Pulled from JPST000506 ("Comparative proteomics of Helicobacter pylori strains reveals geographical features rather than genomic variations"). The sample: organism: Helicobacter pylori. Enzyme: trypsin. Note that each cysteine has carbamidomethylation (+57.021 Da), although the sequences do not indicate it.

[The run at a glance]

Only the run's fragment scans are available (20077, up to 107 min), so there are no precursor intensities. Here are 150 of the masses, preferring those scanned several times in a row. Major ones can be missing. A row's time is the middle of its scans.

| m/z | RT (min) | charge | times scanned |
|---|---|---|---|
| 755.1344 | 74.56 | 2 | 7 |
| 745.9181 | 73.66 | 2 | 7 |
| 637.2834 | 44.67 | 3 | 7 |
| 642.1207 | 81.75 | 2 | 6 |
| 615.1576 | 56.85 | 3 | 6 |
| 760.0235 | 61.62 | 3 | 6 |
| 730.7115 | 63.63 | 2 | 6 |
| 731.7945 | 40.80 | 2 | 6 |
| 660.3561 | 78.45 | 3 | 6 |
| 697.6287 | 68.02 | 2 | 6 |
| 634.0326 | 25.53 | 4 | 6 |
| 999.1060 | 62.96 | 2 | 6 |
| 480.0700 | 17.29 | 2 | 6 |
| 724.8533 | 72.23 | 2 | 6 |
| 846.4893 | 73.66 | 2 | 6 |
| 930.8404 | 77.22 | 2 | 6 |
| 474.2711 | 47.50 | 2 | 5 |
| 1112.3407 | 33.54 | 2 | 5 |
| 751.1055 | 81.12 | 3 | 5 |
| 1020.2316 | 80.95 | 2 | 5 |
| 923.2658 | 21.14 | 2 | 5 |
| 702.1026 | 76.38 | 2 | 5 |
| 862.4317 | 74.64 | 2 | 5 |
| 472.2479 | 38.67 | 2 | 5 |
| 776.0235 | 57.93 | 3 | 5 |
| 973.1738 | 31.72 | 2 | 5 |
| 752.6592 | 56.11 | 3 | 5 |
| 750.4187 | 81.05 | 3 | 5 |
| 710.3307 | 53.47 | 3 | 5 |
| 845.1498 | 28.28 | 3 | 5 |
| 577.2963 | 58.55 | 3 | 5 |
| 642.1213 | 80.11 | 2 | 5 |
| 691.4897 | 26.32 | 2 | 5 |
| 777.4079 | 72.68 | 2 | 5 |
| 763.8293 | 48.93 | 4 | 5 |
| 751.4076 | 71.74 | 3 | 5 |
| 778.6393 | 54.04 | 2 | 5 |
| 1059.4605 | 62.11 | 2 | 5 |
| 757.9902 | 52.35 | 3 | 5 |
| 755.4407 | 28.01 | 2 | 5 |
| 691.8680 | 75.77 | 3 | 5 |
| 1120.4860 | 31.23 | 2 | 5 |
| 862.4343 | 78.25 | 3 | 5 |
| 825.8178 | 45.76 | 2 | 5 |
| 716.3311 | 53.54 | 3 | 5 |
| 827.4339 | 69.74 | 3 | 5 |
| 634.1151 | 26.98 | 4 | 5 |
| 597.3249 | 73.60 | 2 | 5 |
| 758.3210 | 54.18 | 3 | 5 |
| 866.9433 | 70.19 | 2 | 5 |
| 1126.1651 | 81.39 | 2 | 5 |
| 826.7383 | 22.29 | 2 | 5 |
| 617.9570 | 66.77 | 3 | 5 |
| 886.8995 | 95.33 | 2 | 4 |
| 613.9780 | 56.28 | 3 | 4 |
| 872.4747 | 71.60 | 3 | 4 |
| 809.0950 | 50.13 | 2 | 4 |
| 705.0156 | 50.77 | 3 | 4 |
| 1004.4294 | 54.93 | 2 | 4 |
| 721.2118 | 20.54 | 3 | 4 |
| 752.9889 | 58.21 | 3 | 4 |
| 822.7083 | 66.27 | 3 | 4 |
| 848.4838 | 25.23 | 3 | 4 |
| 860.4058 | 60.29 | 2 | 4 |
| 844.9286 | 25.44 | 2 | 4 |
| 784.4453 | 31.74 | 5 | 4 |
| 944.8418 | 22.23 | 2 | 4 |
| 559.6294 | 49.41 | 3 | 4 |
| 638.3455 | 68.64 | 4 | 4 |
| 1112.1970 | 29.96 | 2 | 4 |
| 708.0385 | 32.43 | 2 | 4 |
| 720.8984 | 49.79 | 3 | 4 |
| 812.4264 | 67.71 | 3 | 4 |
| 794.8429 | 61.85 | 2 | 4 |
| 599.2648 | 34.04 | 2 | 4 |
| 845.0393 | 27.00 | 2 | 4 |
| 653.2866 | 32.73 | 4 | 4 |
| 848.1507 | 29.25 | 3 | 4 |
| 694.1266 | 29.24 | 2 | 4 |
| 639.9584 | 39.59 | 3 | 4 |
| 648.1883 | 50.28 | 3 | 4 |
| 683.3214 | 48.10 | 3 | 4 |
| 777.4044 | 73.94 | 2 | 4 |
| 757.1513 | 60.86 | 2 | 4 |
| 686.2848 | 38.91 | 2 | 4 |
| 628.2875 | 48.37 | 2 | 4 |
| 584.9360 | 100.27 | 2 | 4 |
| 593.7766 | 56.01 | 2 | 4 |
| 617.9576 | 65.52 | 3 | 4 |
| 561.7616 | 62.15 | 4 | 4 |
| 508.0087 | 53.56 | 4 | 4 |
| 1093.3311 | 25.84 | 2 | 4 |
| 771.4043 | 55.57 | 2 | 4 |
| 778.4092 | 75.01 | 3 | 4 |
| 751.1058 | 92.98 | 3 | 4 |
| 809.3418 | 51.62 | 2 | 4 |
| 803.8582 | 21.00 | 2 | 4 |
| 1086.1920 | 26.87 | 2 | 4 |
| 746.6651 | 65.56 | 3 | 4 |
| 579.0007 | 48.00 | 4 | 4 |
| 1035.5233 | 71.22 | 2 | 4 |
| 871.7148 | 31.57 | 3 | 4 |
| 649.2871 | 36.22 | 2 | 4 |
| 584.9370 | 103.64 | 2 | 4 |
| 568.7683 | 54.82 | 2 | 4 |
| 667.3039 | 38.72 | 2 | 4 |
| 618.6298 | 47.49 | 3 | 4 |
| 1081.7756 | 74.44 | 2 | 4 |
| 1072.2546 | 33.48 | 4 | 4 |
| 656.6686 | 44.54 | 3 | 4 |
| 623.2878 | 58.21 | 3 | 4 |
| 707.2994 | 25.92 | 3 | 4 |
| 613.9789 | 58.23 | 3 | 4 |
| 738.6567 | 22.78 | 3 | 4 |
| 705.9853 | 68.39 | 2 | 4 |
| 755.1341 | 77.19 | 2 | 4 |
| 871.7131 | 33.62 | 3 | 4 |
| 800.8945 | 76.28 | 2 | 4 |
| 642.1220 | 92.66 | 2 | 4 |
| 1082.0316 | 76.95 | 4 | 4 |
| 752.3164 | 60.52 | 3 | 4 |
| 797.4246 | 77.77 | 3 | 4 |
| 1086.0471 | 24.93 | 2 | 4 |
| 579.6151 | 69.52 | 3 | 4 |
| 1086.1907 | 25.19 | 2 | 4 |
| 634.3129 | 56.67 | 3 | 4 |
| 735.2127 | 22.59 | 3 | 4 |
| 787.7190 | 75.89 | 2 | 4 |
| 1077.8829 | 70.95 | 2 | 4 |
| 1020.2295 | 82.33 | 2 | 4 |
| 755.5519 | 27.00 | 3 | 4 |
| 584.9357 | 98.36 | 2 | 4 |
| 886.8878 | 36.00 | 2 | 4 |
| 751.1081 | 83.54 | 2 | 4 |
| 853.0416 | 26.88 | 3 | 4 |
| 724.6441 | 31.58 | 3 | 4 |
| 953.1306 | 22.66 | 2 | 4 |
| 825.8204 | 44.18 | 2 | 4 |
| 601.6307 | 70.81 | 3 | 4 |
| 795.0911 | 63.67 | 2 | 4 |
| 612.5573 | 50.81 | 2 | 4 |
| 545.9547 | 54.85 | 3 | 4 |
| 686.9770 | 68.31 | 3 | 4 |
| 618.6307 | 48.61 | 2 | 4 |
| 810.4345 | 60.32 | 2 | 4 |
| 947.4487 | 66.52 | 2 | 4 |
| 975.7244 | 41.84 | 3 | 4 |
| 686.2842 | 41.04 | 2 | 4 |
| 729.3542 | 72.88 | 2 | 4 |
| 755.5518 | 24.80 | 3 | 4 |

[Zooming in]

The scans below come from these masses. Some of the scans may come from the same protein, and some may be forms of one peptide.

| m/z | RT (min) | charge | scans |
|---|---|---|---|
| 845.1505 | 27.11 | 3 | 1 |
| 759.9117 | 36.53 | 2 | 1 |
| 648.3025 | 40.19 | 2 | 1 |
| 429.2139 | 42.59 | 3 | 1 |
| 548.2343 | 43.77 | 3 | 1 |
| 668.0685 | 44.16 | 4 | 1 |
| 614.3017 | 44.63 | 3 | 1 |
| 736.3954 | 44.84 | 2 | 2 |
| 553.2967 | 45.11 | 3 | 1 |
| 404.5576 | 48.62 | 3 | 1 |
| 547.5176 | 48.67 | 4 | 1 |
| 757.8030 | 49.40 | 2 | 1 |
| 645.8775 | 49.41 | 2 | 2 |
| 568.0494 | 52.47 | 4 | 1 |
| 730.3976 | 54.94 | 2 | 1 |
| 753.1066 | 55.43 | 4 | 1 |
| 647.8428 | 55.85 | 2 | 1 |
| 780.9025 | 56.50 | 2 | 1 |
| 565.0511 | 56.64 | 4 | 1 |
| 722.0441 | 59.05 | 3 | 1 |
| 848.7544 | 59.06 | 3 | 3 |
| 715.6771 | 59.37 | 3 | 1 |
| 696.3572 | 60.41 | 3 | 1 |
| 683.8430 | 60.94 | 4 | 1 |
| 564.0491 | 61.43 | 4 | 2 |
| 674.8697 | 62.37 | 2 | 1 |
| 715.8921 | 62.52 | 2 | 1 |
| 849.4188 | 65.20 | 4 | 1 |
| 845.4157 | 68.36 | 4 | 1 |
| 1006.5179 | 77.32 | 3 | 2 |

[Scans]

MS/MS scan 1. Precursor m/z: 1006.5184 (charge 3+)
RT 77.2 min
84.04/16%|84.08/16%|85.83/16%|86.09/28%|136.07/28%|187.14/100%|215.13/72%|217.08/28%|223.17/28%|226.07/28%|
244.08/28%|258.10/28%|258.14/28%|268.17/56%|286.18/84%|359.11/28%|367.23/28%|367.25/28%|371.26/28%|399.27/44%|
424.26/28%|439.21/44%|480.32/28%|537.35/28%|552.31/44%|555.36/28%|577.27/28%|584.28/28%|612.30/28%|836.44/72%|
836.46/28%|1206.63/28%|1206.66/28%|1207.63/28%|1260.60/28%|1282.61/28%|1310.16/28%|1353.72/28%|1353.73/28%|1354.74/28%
Peak annotations: -
Peptide call: no confident match

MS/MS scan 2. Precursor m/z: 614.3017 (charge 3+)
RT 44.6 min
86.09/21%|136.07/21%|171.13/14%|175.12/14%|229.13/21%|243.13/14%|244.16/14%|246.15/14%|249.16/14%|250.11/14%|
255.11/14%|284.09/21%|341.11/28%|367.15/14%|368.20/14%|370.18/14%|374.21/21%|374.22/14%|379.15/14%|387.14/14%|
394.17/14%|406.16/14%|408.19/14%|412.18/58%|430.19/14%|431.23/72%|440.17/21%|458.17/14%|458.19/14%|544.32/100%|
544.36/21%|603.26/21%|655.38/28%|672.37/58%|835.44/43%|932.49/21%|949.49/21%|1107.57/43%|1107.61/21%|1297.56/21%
Peak annotations:
y1 +R 175.12
y2 +A 246.15
y3 +Q 374.22
y4 +G 431.23
y5 +L 544.32
y6 +Q 672.37
y7 +Y 835.44
y8 +N 949.49
y10 +GT 1107.57
b5 458.19
b12 1297.56
y2-NH3 229.13
b3-H2O 284.09
b4-H2O 341.11
immonium L/I 86.09
immonium Y 136.07
Peptide call: EGDGVYIGTNYQLGQAR
Match confidence: 99%
Other contenders: none

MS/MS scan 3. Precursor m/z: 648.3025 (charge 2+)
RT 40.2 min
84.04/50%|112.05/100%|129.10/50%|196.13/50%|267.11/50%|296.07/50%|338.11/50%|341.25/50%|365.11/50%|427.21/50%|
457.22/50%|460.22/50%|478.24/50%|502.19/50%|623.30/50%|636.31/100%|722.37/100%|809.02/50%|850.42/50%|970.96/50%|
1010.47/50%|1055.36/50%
Peak annotations:
y5 623.30
y6 +V 722.37
y7 +Q 850.42
y8 +C 1010.47
immonium E-H2O 84.04
Peptide call: DGLCQVSM[Oxidation]ELK
Match confidence: 90%
Other contenders: none

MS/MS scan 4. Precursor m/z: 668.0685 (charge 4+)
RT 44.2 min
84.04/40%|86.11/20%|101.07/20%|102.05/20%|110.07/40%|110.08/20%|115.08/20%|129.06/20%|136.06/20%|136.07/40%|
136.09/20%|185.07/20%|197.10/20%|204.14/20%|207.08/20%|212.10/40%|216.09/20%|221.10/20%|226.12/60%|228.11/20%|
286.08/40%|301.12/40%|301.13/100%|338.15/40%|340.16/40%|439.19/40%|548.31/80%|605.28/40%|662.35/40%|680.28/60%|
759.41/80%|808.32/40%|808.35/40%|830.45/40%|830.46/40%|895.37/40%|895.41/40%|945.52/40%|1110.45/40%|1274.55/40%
Peak annotations:
y4 548.31
y5 +N 662.35
y6 +P 759.41
y7 +A 830.45
b2 +HY 301.13
b6 808.32
b7 +S 895.37
b9 +SQ 1110.45
b7-H2O++ 439.19
int. PQN 340.16
immonium Q-NH3 84.04
immonium Q 101.07
Peptide call: HYYTDQSSQYPQNLNAPNPLYR
Match confidence: 90%
Other contenders: none

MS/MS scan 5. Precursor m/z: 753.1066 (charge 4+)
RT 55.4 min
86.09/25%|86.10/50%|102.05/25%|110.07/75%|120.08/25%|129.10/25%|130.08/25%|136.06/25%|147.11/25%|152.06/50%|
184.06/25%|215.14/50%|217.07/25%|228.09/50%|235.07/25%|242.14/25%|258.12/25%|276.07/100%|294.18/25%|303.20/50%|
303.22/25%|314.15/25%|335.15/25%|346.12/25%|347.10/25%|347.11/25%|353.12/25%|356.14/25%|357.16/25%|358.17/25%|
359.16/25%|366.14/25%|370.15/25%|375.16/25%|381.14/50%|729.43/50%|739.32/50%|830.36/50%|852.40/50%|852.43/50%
Peak annotations:
y7 729.43
b6 739.32
b7 +L 852.40
a1 102.05
immonium L/I 86.10
immonium F 120.08
Peptide call: ENHMQVLLEGNTDEFGSSEYNQALGVK
Match confidence: 60%
Other contenders: none

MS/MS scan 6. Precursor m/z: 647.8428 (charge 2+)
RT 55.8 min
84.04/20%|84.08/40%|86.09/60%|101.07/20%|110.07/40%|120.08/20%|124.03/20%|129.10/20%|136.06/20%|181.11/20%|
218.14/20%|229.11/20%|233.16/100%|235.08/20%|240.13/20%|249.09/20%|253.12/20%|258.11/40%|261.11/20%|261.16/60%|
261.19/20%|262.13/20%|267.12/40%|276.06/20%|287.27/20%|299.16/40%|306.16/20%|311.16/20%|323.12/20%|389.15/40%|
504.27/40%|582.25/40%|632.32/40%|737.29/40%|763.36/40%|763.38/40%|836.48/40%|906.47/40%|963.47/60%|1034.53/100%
Peak annotations:
y2 +DK 262.13
y4 +EI 504.27
y5 +Q 632.32
y6 +M 763.36
y8 +SI 963.47
y9 +A 1034.53
b2 +IF 261.16
y1-H2O 129.10
immonium Q 101.07
Peptide call: IFASIMQEIDK
Match confidence: 99%
Other contenders: none

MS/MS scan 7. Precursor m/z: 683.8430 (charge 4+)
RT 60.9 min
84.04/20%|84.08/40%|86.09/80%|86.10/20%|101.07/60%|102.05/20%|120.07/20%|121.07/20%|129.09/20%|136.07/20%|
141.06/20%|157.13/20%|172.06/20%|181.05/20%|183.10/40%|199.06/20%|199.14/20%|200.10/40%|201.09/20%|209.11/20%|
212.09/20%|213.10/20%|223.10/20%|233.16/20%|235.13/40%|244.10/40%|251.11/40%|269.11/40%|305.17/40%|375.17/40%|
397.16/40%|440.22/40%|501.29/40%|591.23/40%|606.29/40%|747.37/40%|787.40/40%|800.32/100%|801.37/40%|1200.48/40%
Peak annotations:
y6 800.32
y10 1200.48
b7 747.37
b8-NH3 801.37
immonium L/I 86.09
Peptide call: VYANEGIAQVVFLQGDEVCDQSYK
Match confidence: 60%
Other contenders: none

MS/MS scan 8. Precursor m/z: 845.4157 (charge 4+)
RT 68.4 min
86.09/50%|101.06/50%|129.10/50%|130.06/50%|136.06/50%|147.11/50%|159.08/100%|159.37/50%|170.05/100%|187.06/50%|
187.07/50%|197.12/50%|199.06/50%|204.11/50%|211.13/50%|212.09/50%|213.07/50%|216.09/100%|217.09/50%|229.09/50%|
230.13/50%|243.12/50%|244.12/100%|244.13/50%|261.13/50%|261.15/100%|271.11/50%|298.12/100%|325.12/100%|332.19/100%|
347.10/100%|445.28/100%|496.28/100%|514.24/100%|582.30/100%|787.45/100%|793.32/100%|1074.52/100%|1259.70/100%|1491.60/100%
Peak annotations:
y2 +NK 261.15
y3 +A 332.19
y4 +I 445.28
y7 +NEV 787.45
b2 +GE 187.07
b7 793.32
b10 +PLA 1074.52
y2-NH3 244.13
int. CGE 347.10
Peptide call: GELCGEFPLAVWQTGSGTQTNMNLNEVIANK
Match confidence: 60%
Other contenders: none

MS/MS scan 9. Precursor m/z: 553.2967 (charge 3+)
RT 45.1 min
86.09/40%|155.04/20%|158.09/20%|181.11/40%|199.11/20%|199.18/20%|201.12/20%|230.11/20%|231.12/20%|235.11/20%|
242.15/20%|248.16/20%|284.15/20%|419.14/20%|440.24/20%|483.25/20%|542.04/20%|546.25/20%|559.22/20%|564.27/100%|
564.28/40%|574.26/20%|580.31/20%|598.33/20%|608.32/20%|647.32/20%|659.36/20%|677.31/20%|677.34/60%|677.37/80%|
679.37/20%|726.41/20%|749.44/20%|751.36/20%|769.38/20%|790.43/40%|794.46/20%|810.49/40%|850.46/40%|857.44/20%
Peak annotations:
y2 +TK 248.16
y5 +SDN 564.27
y6 +L 677.34
y7 +I 790.43
b5 483.25
b8 +QAS 769.38
y4-H2O++ 230.11
y5-H2O 546.25
b8-H2O 751.36
immonium L/I 86.09
Peptide call: GNPTIQASVILSDNTK
Match confidence: 90%
Other contenders: none

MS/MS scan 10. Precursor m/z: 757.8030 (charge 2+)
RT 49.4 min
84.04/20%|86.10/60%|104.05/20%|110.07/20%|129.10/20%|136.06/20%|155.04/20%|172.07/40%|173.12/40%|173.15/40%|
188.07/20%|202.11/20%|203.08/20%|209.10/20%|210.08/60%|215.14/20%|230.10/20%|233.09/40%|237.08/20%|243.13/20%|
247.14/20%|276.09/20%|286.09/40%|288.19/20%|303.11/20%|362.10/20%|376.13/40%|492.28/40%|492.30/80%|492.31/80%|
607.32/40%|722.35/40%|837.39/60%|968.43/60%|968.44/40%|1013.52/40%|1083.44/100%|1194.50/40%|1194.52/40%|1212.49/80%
Peak annotations:
y4 492.30
y5 +D 607.32
y6 +D 722.35
y7 +D 837.39
y8 +M 968.43
y9 +D 1083.44
y10 +E 1212.49
b3 +GNM 303.11
y10-H2O 1194.50
b2-NH3 155.04
b3-NH3 286.09
immonium L/I 86.10
immonium M 104.05
Peptide call: GNMEDMDDDFGLR
Match confidence: 99%
Other contenders: none

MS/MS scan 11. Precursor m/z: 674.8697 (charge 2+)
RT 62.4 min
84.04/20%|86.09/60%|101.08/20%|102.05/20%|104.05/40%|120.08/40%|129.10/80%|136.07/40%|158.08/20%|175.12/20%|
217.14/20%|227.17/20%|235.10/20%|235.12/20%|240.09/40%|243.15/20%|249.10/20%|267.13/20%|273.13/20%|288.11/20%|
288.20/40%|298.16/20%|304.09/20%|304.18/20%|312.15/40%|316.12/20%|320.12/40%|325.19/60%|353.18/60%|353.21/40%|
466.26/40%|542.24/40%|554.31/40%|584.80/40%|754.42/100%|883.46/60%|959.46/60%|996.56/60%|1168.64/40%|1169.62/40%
Peak annotations:
y2 +LR 288.20
y4 +EH 554.31
y6 +SL 754.42
y7 +E 883.46
y8 +L 996.56
b3 +[Gln->pyro-Glu]-QQI 353.18
b4 +L 466.26
a3 325.19
Peptide call: [Gln->pyro-Glu]-QQILESLEHLR
Match confidence: 98%
Other contenders: none

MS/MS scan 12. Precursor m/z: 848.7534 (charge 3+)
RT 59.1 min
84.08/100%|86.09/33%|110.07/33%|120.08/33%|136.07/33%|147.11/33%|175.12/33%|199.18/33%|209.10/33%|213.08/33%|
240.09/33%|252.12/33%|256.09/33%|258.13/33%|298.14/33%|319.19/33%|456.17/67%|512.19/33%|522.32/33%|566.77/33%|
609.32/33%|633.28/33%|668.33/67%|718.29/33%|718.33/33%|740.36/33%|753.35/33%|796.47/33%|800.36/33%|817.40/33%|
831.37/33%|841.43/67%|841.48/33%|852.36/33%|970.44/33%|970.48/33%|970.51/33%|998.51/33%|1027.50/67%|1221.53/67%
Peak annotations:
y1 +R 175.12
y5 609.32
y6 +M 740.36
y7 +T 841.43
y8 +E 970.48
y9 +G 1027.50
b6 718.29
b7 +L 831.37
Peptide call: YPDNEVLIVTTGSQGETMSALYR
Match confidence: 90%
Other contenders: none

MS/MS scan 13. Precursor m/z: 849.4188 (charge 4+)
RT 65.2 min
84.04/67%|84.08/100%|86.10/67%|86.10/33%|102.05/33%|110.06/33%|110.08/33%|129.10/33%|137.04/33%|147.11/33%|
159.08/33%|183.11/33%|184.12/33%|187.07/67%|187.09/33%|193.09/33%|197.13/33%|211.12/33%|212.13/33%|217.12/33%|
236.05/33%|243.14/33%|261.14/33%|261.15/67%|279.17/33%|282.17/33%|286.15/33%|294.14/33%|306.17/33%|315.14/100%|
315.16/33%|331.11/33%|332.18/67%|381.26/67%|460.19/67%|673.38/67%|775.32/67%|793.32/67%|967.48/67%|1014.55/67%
Peak annotations:
y2 +NK 261.15
y6 673.38
y9 +NLN 1014.55
b4 460.19
b7 +GEF 793.32
immonium L/I 86.10
Peptide call: GELCGEFPLAVWQTGSGTQTNM[Oxidation]NLNEVIANK
Match confidence: 60%
Other contenders: none

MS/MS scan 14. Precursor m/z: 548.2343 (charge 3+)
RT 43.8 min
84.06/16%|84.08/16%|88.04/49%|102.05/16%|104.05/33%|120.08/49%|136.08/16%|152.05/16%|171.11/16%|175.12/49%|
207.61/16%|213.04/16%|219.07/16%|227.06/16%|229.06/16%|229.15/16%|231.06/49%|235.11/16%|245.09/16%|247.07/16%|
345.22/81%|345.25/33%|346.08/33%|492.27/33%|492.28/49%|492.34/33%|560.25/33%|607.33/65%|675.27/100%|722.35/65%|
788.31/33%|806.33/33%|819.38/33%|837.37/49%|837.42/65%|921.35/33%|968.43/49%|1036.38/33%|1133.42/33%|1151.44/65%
Relative to scan 10, this peptide measures about 128.09 Da heavier. Shared peaks include scan 10's y4, y5, y6, y7 and y8.
Peak annotations:
y1 +R 175.12
y4 +FGL 492.28
y5 +D 607.33
y6 +D 722.35
y7 +D 837.37
y8 +M 968.43
b5 560.25
b6 +D 675.27
b7 +M 806.33
b8 +D 921.35
b9 +D 1036.38
y7-H2O 819.38
b7-H2O 788.31
int. DD 231.06
immonium K-NH3 84.08
immonium D 88.04
immonium M 104.05
immonium F 120.08
Peptide call: KGNMEDMDDDFGLR
Match confidence: 99%
Other contenders: none

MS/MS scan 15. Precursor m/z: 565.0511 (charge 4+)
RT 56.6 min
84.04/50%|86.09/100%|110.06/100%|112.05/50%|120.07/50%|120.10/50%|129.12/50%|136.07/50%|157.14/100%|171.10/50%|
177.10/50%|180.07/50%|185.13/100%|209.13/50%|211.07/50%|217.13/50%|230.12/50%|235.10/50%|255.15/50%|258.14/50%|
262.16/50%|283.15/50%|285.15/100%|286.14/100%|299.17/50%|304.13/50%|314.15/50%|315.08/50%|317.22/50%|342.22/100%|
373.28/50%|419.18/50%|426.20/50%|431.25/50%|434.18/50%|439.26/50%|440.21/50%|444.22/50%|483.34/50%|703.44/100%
Peak annotations: -
Peptide call: no confident match

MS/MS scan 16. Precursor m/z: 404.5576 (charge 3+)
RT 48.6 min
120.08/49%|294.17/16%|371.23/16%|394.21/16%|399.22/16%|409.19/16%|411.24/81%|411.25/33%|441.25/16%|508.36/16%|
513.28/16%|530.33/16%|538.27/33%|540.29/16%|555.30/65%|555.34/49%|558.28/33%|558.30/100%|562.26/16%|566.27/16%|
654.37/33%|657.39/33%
Peak annotations:
y3 +FFK 441.25
y4 +N 555.30
y5 +V 654.37
b4 411.24
b5 +F 558.30
y4-NH3 538.27
b4-NH3 394.21
int. NFF 409.19
immonium F 120.08
Peptide call: KPNAFVNFFK
Match confidence: 90%
Other contenders: none

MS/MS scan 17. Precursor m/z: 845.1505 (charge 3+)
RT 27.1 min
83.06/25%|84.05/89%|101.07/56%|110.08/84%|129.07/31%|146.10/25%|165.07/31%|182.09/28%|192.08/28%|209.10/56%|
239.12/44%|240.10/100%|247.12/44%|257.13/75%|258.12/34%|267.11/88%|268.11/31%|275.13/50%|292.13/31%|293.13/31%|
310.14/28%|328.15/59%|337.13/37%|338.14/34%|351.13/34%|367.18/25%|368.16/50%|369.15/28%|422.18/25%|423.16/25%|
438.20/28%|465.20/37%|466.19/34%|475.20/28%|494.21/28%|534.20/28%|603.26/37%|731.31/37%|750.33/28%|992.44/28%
Peak annotations: -
Peptide call: none found

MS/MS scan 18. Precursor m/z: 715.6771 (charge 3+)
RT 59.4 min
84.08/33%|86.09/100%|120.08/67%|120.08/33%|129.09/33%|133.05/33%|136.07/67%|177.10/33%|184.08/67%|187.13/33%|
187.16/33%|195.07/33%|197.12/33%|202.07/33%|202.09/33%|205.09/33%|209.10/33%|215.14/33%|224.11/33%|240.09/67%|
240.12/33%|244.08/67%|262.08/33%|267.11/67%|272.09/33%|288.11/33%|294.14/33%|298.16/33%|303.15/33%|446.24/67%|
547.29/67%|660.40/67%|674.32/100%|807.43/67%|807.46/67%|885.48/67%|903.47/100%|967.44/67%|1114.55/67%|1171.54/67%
Peak annotations:
y6 660.40
y7 +M[Oxidation] 807.43
y10 +GFC 1171.54
b6 674.32
a3 303.15
immonium F 120.08
Peptide call: VACETLVSNGFCM[Oxidation]ITGELK
Match confidence: 60%
Other contenders: none

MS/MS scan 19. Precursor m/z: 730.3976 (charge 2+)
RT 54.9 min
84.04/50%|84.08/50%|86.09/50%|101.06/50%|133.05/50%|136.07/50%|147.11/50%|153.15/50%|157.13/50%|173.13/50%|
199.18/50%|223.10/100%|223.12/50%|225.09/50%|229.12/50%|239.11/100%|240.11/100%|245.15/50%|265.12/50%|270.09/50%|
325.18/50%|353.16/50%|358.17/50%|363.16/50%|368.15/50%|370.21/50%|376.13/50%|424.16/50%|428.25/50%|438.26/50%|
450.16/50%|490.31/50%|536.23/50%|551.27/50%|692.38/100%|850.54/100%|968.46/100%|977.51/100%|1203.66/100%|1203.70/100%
Peak annotations:
y4 490.31
y6 +SD 692.38
y9 +EGV 977.51
y11 +LI 1203.66
b3 +QQL 370.21
immonium L/I 86.09
Peptide call: QQLIEGVSDLMVK
Match confidence: 90%
Other contenders: none

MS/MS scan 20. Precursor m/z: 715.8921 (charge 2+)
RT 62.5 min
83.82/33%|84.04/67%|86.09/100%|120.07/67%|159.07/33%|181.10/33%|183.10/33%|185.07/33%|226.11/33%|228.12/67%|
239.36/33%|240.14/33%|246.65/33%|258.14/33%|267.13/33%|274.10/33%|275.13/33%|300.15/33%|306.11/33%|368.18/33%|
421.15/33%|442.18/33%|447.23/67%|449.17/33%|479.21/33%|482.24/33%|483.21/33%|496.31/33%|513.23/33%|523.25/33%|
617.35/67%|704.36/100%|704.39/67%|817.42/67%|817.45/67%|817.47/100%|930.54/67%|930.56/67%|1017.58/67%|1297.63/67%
Peak annotations:
y4 447.23
y7 +SGI 704.36
y8 +I 817.45
y9 +L 930.54
y10 +S 1017.58
b3 +DAL 300.15
b5-H2O 483.21
Peptide call: DALNSLISGISNAR
Match confidence: 90%
Other contenders: none

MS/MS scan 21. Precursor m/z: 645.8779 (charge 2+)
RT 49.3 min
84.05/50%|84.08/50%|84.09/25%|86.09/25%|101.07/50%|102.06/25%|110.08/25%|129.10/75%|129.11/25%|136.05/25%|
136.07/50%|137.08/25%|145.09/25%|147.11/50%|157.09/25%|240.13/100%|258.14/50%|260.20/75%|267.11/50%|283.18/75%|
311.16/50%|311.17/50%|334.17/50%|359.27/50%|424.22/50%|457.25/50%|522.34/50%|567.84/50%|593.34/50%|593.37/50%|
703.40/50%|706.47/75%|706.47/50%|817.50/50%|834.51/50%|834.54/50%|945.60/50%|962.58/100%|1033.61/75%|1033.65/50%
Peak annotations:
y2 +LK 260.20
y3 +V 359.27
y4 +Y 522.34
y5 +A 593.37
y6 +I 706.47
y7 +Q 834.51
y8 +Q 962.58
y9 +A 1033.61
y10++ +T 567.84
b3 +GVT 258.14
b5 +AQ 457.25
y7-NH3 817.50
b3-H2O 240.13
b4-H2O 311.17
a2 129.10
immonium Q 101.07
Peptide call: GVTAQQIAYVLK
Match confidence: 99%
Other contenders: none

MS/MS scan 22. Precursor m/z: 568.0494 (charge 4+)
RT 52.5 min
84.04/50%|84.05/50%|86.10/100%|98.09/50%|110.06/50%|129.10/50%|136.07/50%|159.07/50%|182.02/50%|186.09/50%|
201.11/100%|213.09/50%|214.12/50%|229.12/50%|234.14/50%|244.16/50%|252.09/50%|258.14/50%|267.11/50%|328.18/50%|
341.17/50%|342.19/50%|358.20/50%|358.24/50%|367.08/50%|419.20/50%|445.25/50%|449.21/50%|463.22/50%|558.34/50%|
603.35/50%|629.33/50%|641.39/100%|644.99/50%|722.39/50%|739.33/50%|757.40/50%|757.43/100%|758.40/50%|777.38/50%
Peak annotations:
y3 +PNK 358.20
y7 757.43
b2 +DI 229.12
b3 +V 328.18
y1-H2O 129.10
y4-H2O++ 214.12
immonium L/I 86.10
Peptide call: DIVNIM[Oxidation]ASHGVPYVAQLSPNK
Match confidence: 60%
Other contenders: none

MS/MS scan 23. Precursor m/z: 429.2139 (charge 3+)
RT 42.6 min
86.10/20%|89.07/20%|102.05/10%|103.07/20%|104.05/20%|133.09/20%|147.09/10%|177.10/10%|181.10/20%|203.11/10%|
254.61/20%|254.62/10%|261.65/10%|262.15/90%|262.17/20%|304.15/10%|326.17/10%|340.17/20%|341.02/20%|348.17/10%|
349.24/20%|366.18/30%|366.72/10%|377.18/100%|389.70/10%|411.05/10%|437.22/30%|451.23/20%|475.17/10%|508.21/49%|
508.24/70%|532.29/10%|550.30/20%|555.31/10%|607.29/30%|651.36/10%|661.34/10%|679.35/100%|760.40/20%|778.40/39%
Peak annotations:
y2 +SR 262.15
y3 +D 377.18
y4 +M 508.21
y4++ 254.61
y5 +V 607.29
y5++ 304.15
b3 +DIH 366.18
b4 +A 437.22
b5 +L 550.30
b6 +E 679.35
b6++ 340.17
b7 +V 778.40
b7++ 389.70
b3-H2O 348.17
b5-H2O 532.29
b6-H2O 661.34
b7-H2O 760.40
Peptide call: DIHALEVMDSR
Match confidence: 99%
Other contenders: none

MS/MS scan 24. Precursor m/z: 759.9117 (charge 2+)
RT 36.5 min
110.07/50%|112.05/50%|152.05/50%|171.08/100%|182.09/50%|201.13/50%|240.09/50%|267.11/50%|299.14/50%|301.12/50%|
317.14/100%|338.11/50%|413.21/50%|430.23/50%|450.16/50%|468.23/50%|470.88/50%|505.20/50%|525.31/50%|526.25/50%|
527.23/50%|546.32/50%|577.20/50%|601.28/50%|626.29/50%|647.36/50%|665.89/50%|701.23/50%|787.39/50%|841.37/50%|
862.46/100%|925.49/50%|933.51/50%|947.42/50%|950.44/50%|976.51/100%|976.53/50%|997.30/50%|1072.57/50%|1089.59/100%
Peak annotations:
y5 546.32
y6 +T 647.36
y8 +NT 862.46
y9 +N 976.51
y10 +L 1089.59
b3 +STQ 317.14
b4 +L 430.23
y2-NH3 201.13
y10-NH3 1072.57
b2-H2O 171.08
b4-NH3 413.21
b5-H2O 525.31
Peptide call: STQLLNNTTNTLAK
Match confidence: 90%
Other contenders: none

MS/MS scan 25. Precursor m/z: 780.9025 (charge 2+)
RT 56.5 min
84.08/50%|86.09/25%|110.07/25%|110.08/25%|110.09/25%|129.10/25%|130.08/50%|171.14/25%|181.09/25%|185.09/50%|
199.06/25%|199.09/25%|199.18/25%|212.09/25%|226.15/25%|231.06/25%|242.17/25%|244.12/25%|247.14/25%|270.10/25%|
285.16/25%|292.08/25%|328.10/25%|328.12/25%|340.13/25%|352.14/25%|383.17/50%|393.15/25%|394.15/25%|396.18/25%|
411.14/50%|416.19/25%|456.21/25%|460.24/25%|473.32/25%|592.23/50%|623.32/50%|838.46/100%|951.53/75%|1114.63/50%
Peak annotations:
y7 838.46
y8 +I 951.53
y9 +Y 1114.63
y1-NH3 130.08
b3-H2O 328.12
b5-H2O 592.23
Peptide call: EDTTYIITSYLNK
Match confidence: 90%
Other contenders: none

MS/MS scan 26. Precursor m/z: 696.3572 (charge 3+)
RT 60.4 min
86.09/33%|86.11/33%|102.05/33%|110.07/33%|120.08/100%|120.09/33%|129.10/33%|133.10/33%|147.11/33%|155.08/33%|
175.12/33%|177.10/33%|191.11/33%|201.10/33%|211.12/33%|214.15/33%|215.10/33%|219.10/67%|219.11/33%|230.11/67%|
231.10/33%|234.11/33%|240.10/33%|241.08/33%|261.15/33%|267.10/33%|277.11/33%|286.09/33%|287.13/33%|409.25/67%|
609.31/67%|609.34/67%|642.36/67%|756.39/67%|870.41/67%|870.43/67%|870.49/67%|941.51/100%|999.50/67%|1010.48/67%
Peak annotations:
y3 +YVK 409.25
y5 +AE 609.31
y6 +F 756.39
y7 +N 870.43
b6 642.36
b9 +VEA 941.51
Peptide call: KSQALNVEAFENFAEYVK
Match confidence: 90%
Other contenders: none

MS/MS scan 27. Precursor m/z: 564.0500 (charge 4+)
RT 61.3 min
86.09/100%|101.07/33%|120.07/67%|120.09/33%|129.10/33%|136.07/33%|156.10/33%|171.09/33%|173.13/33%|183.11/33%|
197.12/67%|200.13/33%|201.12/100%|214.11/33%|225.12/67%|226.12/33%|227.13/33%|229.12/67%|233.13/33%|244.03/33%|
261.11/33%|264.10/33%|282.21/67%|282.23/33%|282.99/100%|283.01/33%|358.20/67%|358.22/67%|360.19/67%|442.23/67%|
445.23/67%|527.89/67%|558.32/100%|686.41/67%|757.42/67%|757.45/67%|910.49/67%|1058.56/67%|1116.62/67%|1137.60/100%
Peak annotations:
y3 +PNK 358.20
y5 +LS 558.32
y7 +AQ 757.42
y10 +PYV 1116.62
b2 +DI 229.12
b4 +VN 442.23
Peptide call: DIVNIMASHGVPYVAQLSPNK
Match confidence: 90%
Other contenders: none

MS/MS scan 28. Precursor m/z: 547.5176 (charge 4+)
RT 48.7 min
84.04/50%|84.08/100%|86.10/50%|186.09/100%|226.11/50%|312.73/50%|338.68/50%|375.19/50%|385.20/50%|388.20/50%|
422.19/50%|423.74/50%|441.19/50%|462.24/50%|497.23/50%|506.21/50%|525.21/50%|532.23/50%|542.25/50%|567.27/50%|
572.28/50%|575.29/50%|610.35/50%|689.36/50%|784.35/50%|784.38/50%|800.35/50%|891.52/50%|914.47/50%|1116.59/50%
Peak annotations:
y3 +NNK 375.19
y4 +S 462.24
y6 +NL 689.36
y8 +PQ 914.47
b2 +AN 186.09
b5 +LEN 542.25
immonium E-H2O 84.04
immonium K-NH3 84.08
immonium L/I 86.10
Peptide call: ANLENLTNAMSNPQNLSNNK
Match confidence: 45%
Other contenders: ANIENLTNAMSNPQNLSNNK [45%]
Mass alone cannot separate the I and L versions.

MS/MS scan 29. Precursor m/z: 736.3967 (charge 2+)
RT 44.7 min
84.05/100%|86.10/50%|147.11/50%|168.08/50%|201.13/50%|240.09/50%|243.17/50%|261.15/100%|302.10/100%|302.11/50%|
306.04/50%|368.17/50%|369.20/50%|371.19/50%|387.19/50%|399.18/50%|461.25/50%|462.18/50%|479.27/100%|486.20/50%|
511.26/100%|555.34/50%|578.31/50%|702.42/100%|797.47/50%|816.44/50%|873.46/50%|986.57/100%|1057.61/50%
Peak annotations:
y2 +NK 261.15
y7 702.42
y9 +GN 873.46
y10 +L 986.57
y11 +A 1057.61
b3 +DAD 302.10
immonium L/I 86.10
Peptide call: DADIALGNAGITVNK
Match confidence: 45%
Other contenders: DADLALGNAGITVNK [45%]
Mass alone cannot separate the I and L versions.

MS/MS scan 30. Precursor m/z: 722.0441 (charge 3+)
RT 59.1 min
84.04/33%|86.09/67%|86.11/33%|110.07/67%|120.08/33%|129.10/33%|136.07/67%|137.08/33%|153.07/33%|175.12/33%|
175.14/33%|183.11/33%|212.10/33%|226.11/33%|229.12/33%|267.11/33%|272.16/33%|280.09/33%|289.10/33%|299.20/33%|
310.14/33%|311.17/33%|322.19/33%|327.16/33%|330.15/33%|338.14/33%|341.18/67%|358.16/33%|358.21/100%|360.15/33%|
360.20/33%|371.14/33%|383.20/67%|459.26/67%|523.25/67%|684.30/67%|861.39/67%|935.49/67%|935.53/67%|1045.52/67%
Peak annotations:
y3 +PNK 358.21
y4 +T 459.26
y8 935.49
b8 861.39
b10 +LA 1045.52
y3-NH3 341.18
immonium L/I 86.09
immonium F 120.08
Peptide call: QIQGM[Oxidation]SAELAIASLEFTPNK
Match confidence: 90%
Other contenders: none

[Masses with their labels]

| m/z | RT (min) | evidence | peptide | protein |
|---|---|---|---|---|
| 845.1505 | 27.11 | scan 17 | unlabelled | - |
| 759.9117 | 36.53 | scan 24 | STQLLNNTTNTLAK | Outer membrane protein (A0A3N5CY94) |
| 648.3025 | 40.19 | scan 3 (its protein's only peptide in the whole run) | DGLCQVSM[Oxidation]ELK | Uncharacterized protein (A0A086RTE3) (rests on one peptide) |
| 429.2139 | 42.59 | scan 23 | DIHALEVMDSR | eno |
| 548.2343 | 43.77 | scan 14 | KGNMEDMDDDFGLR | DUF1104 domain-containing protein (A0A7K1P0Q4) |
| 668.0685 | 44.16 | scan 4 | HYYTDQSSQYPQNLNAPNPLYR | TonB-dependent receptor (A0AAX0RKT6) |
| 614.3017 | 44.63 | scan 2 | EGDGVYIGTNYQLGQAR | hopE |
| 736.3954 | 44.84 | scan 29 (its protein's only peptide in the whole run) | DADIALGNAGITVNK (I or L uncertain) | glyA (rests on one peptide) |
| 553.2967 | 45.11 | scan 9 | GNPTIQASVILSDNTK | a variant or close relative of eno |
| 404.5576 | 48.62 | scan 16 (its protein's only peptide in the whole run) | KPNAFVNFFK | cagZeta (rests on one peptide) |
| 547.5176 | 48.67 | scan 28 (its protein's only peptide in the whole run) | ANLENLTNAMSNPQNLSNNK (I or L uncertain) | Sodium:calcium antiporter (A0AB36S3F7) (rests on one peptide) |
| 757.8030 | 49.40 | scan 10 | GNMEDMDDDFGLR | DUF1104 domain-containing protein (A0A7K1P0Q4) |
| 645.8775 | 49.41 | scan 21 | GVTAQQIAYVLK | Outer membrane protein (A0A3N5CY94) |
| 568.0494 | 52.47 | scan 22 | DIVNIM[Oxidation]ASHGVPYVAQLSPNK (uncertain) | porB, if the peptide is right |
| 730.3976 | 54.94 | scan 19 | QQLIEGVSDLMVK | Tautomerase (A0A086RNY5) (or a close relative) |
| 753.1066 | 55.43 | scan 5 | ENHMQVLLEGNTDEFGSSEYNQALGVK (uncertain) | Outer membrane protein Omp18 (A0A2T6R3Y4), if the peptide is right |
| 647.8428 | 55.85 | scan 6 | IFASIMQEIDK | a variant or close relative of hpaA |
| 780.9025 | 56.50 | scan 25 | EDTTYIITSYLNK | porC |
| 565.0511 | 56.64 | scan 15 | unlabelled | - |
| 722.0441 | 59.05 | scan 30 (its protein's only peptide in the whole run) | QIQGM[Oxidation]SAELAIASLEFTPNK | a variant or close relative of rplV (rests on one peptide) |
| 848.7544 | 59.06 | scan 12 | YPDNEVLIVTTGSQGETMSALYR | a variant or close relative of rnj |
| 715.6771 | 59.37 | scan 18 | VACETLVSNGFCM[Oxidation]ITGELK (uncertain) | metK, if the peptide is right |
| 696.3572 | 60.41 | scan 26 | KSQALNVEAFENFAEYVK | HP_1037 |
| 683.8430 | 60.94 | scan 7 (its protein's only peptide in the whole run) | VYANEGIAQVVFLQGDEVCDQSYK (uncertain) | a variant or close relative of dcd, if the peptide is right (rests on one peptide) |
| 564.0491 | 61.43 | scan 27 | DIVNIMASHGVPYVAQLSPNK | porB |
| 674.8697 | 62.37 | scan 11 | [Gln->pyro-Glu]-QQILESLEHLR | fumC |
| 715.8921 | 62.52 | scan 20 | DALNSLISGISNAR | a variant or close relative of phospholipase D (A0A7K1NYJ6) |
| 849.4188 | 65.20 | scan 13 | GELCGEFPLAVWQTGSGTQTNM[Oxidation]NLNEVIANK (uncertain) | a variant or close relative of fumC, if the peptide is right |
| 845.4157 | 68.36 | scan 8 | GELCGEFPLAVWQTGSGTQTNMNLNEVIANK (uncertain) | a variant or close relative of fumC, if the peptide is right |
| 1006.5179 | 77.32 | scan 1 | unlabelled | - |

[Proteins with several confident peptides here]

- Scans 9 and 23: 2 peptides of Enolase (eno, P48285) or of its close relatives.
- Scans 10 and 14: 2 peptides of DUF1104 domain-containing protein (F7218_05370, A0A7K1P0Q4). These scans cover residues 98-111 of its 156 residues.
- Scans 21 and 24: 2 peptides of Outer membrane protein (EGW01_05820, A0A3N5CY94). These scans cover residues 227-238 and 322-335 of its 529 residues.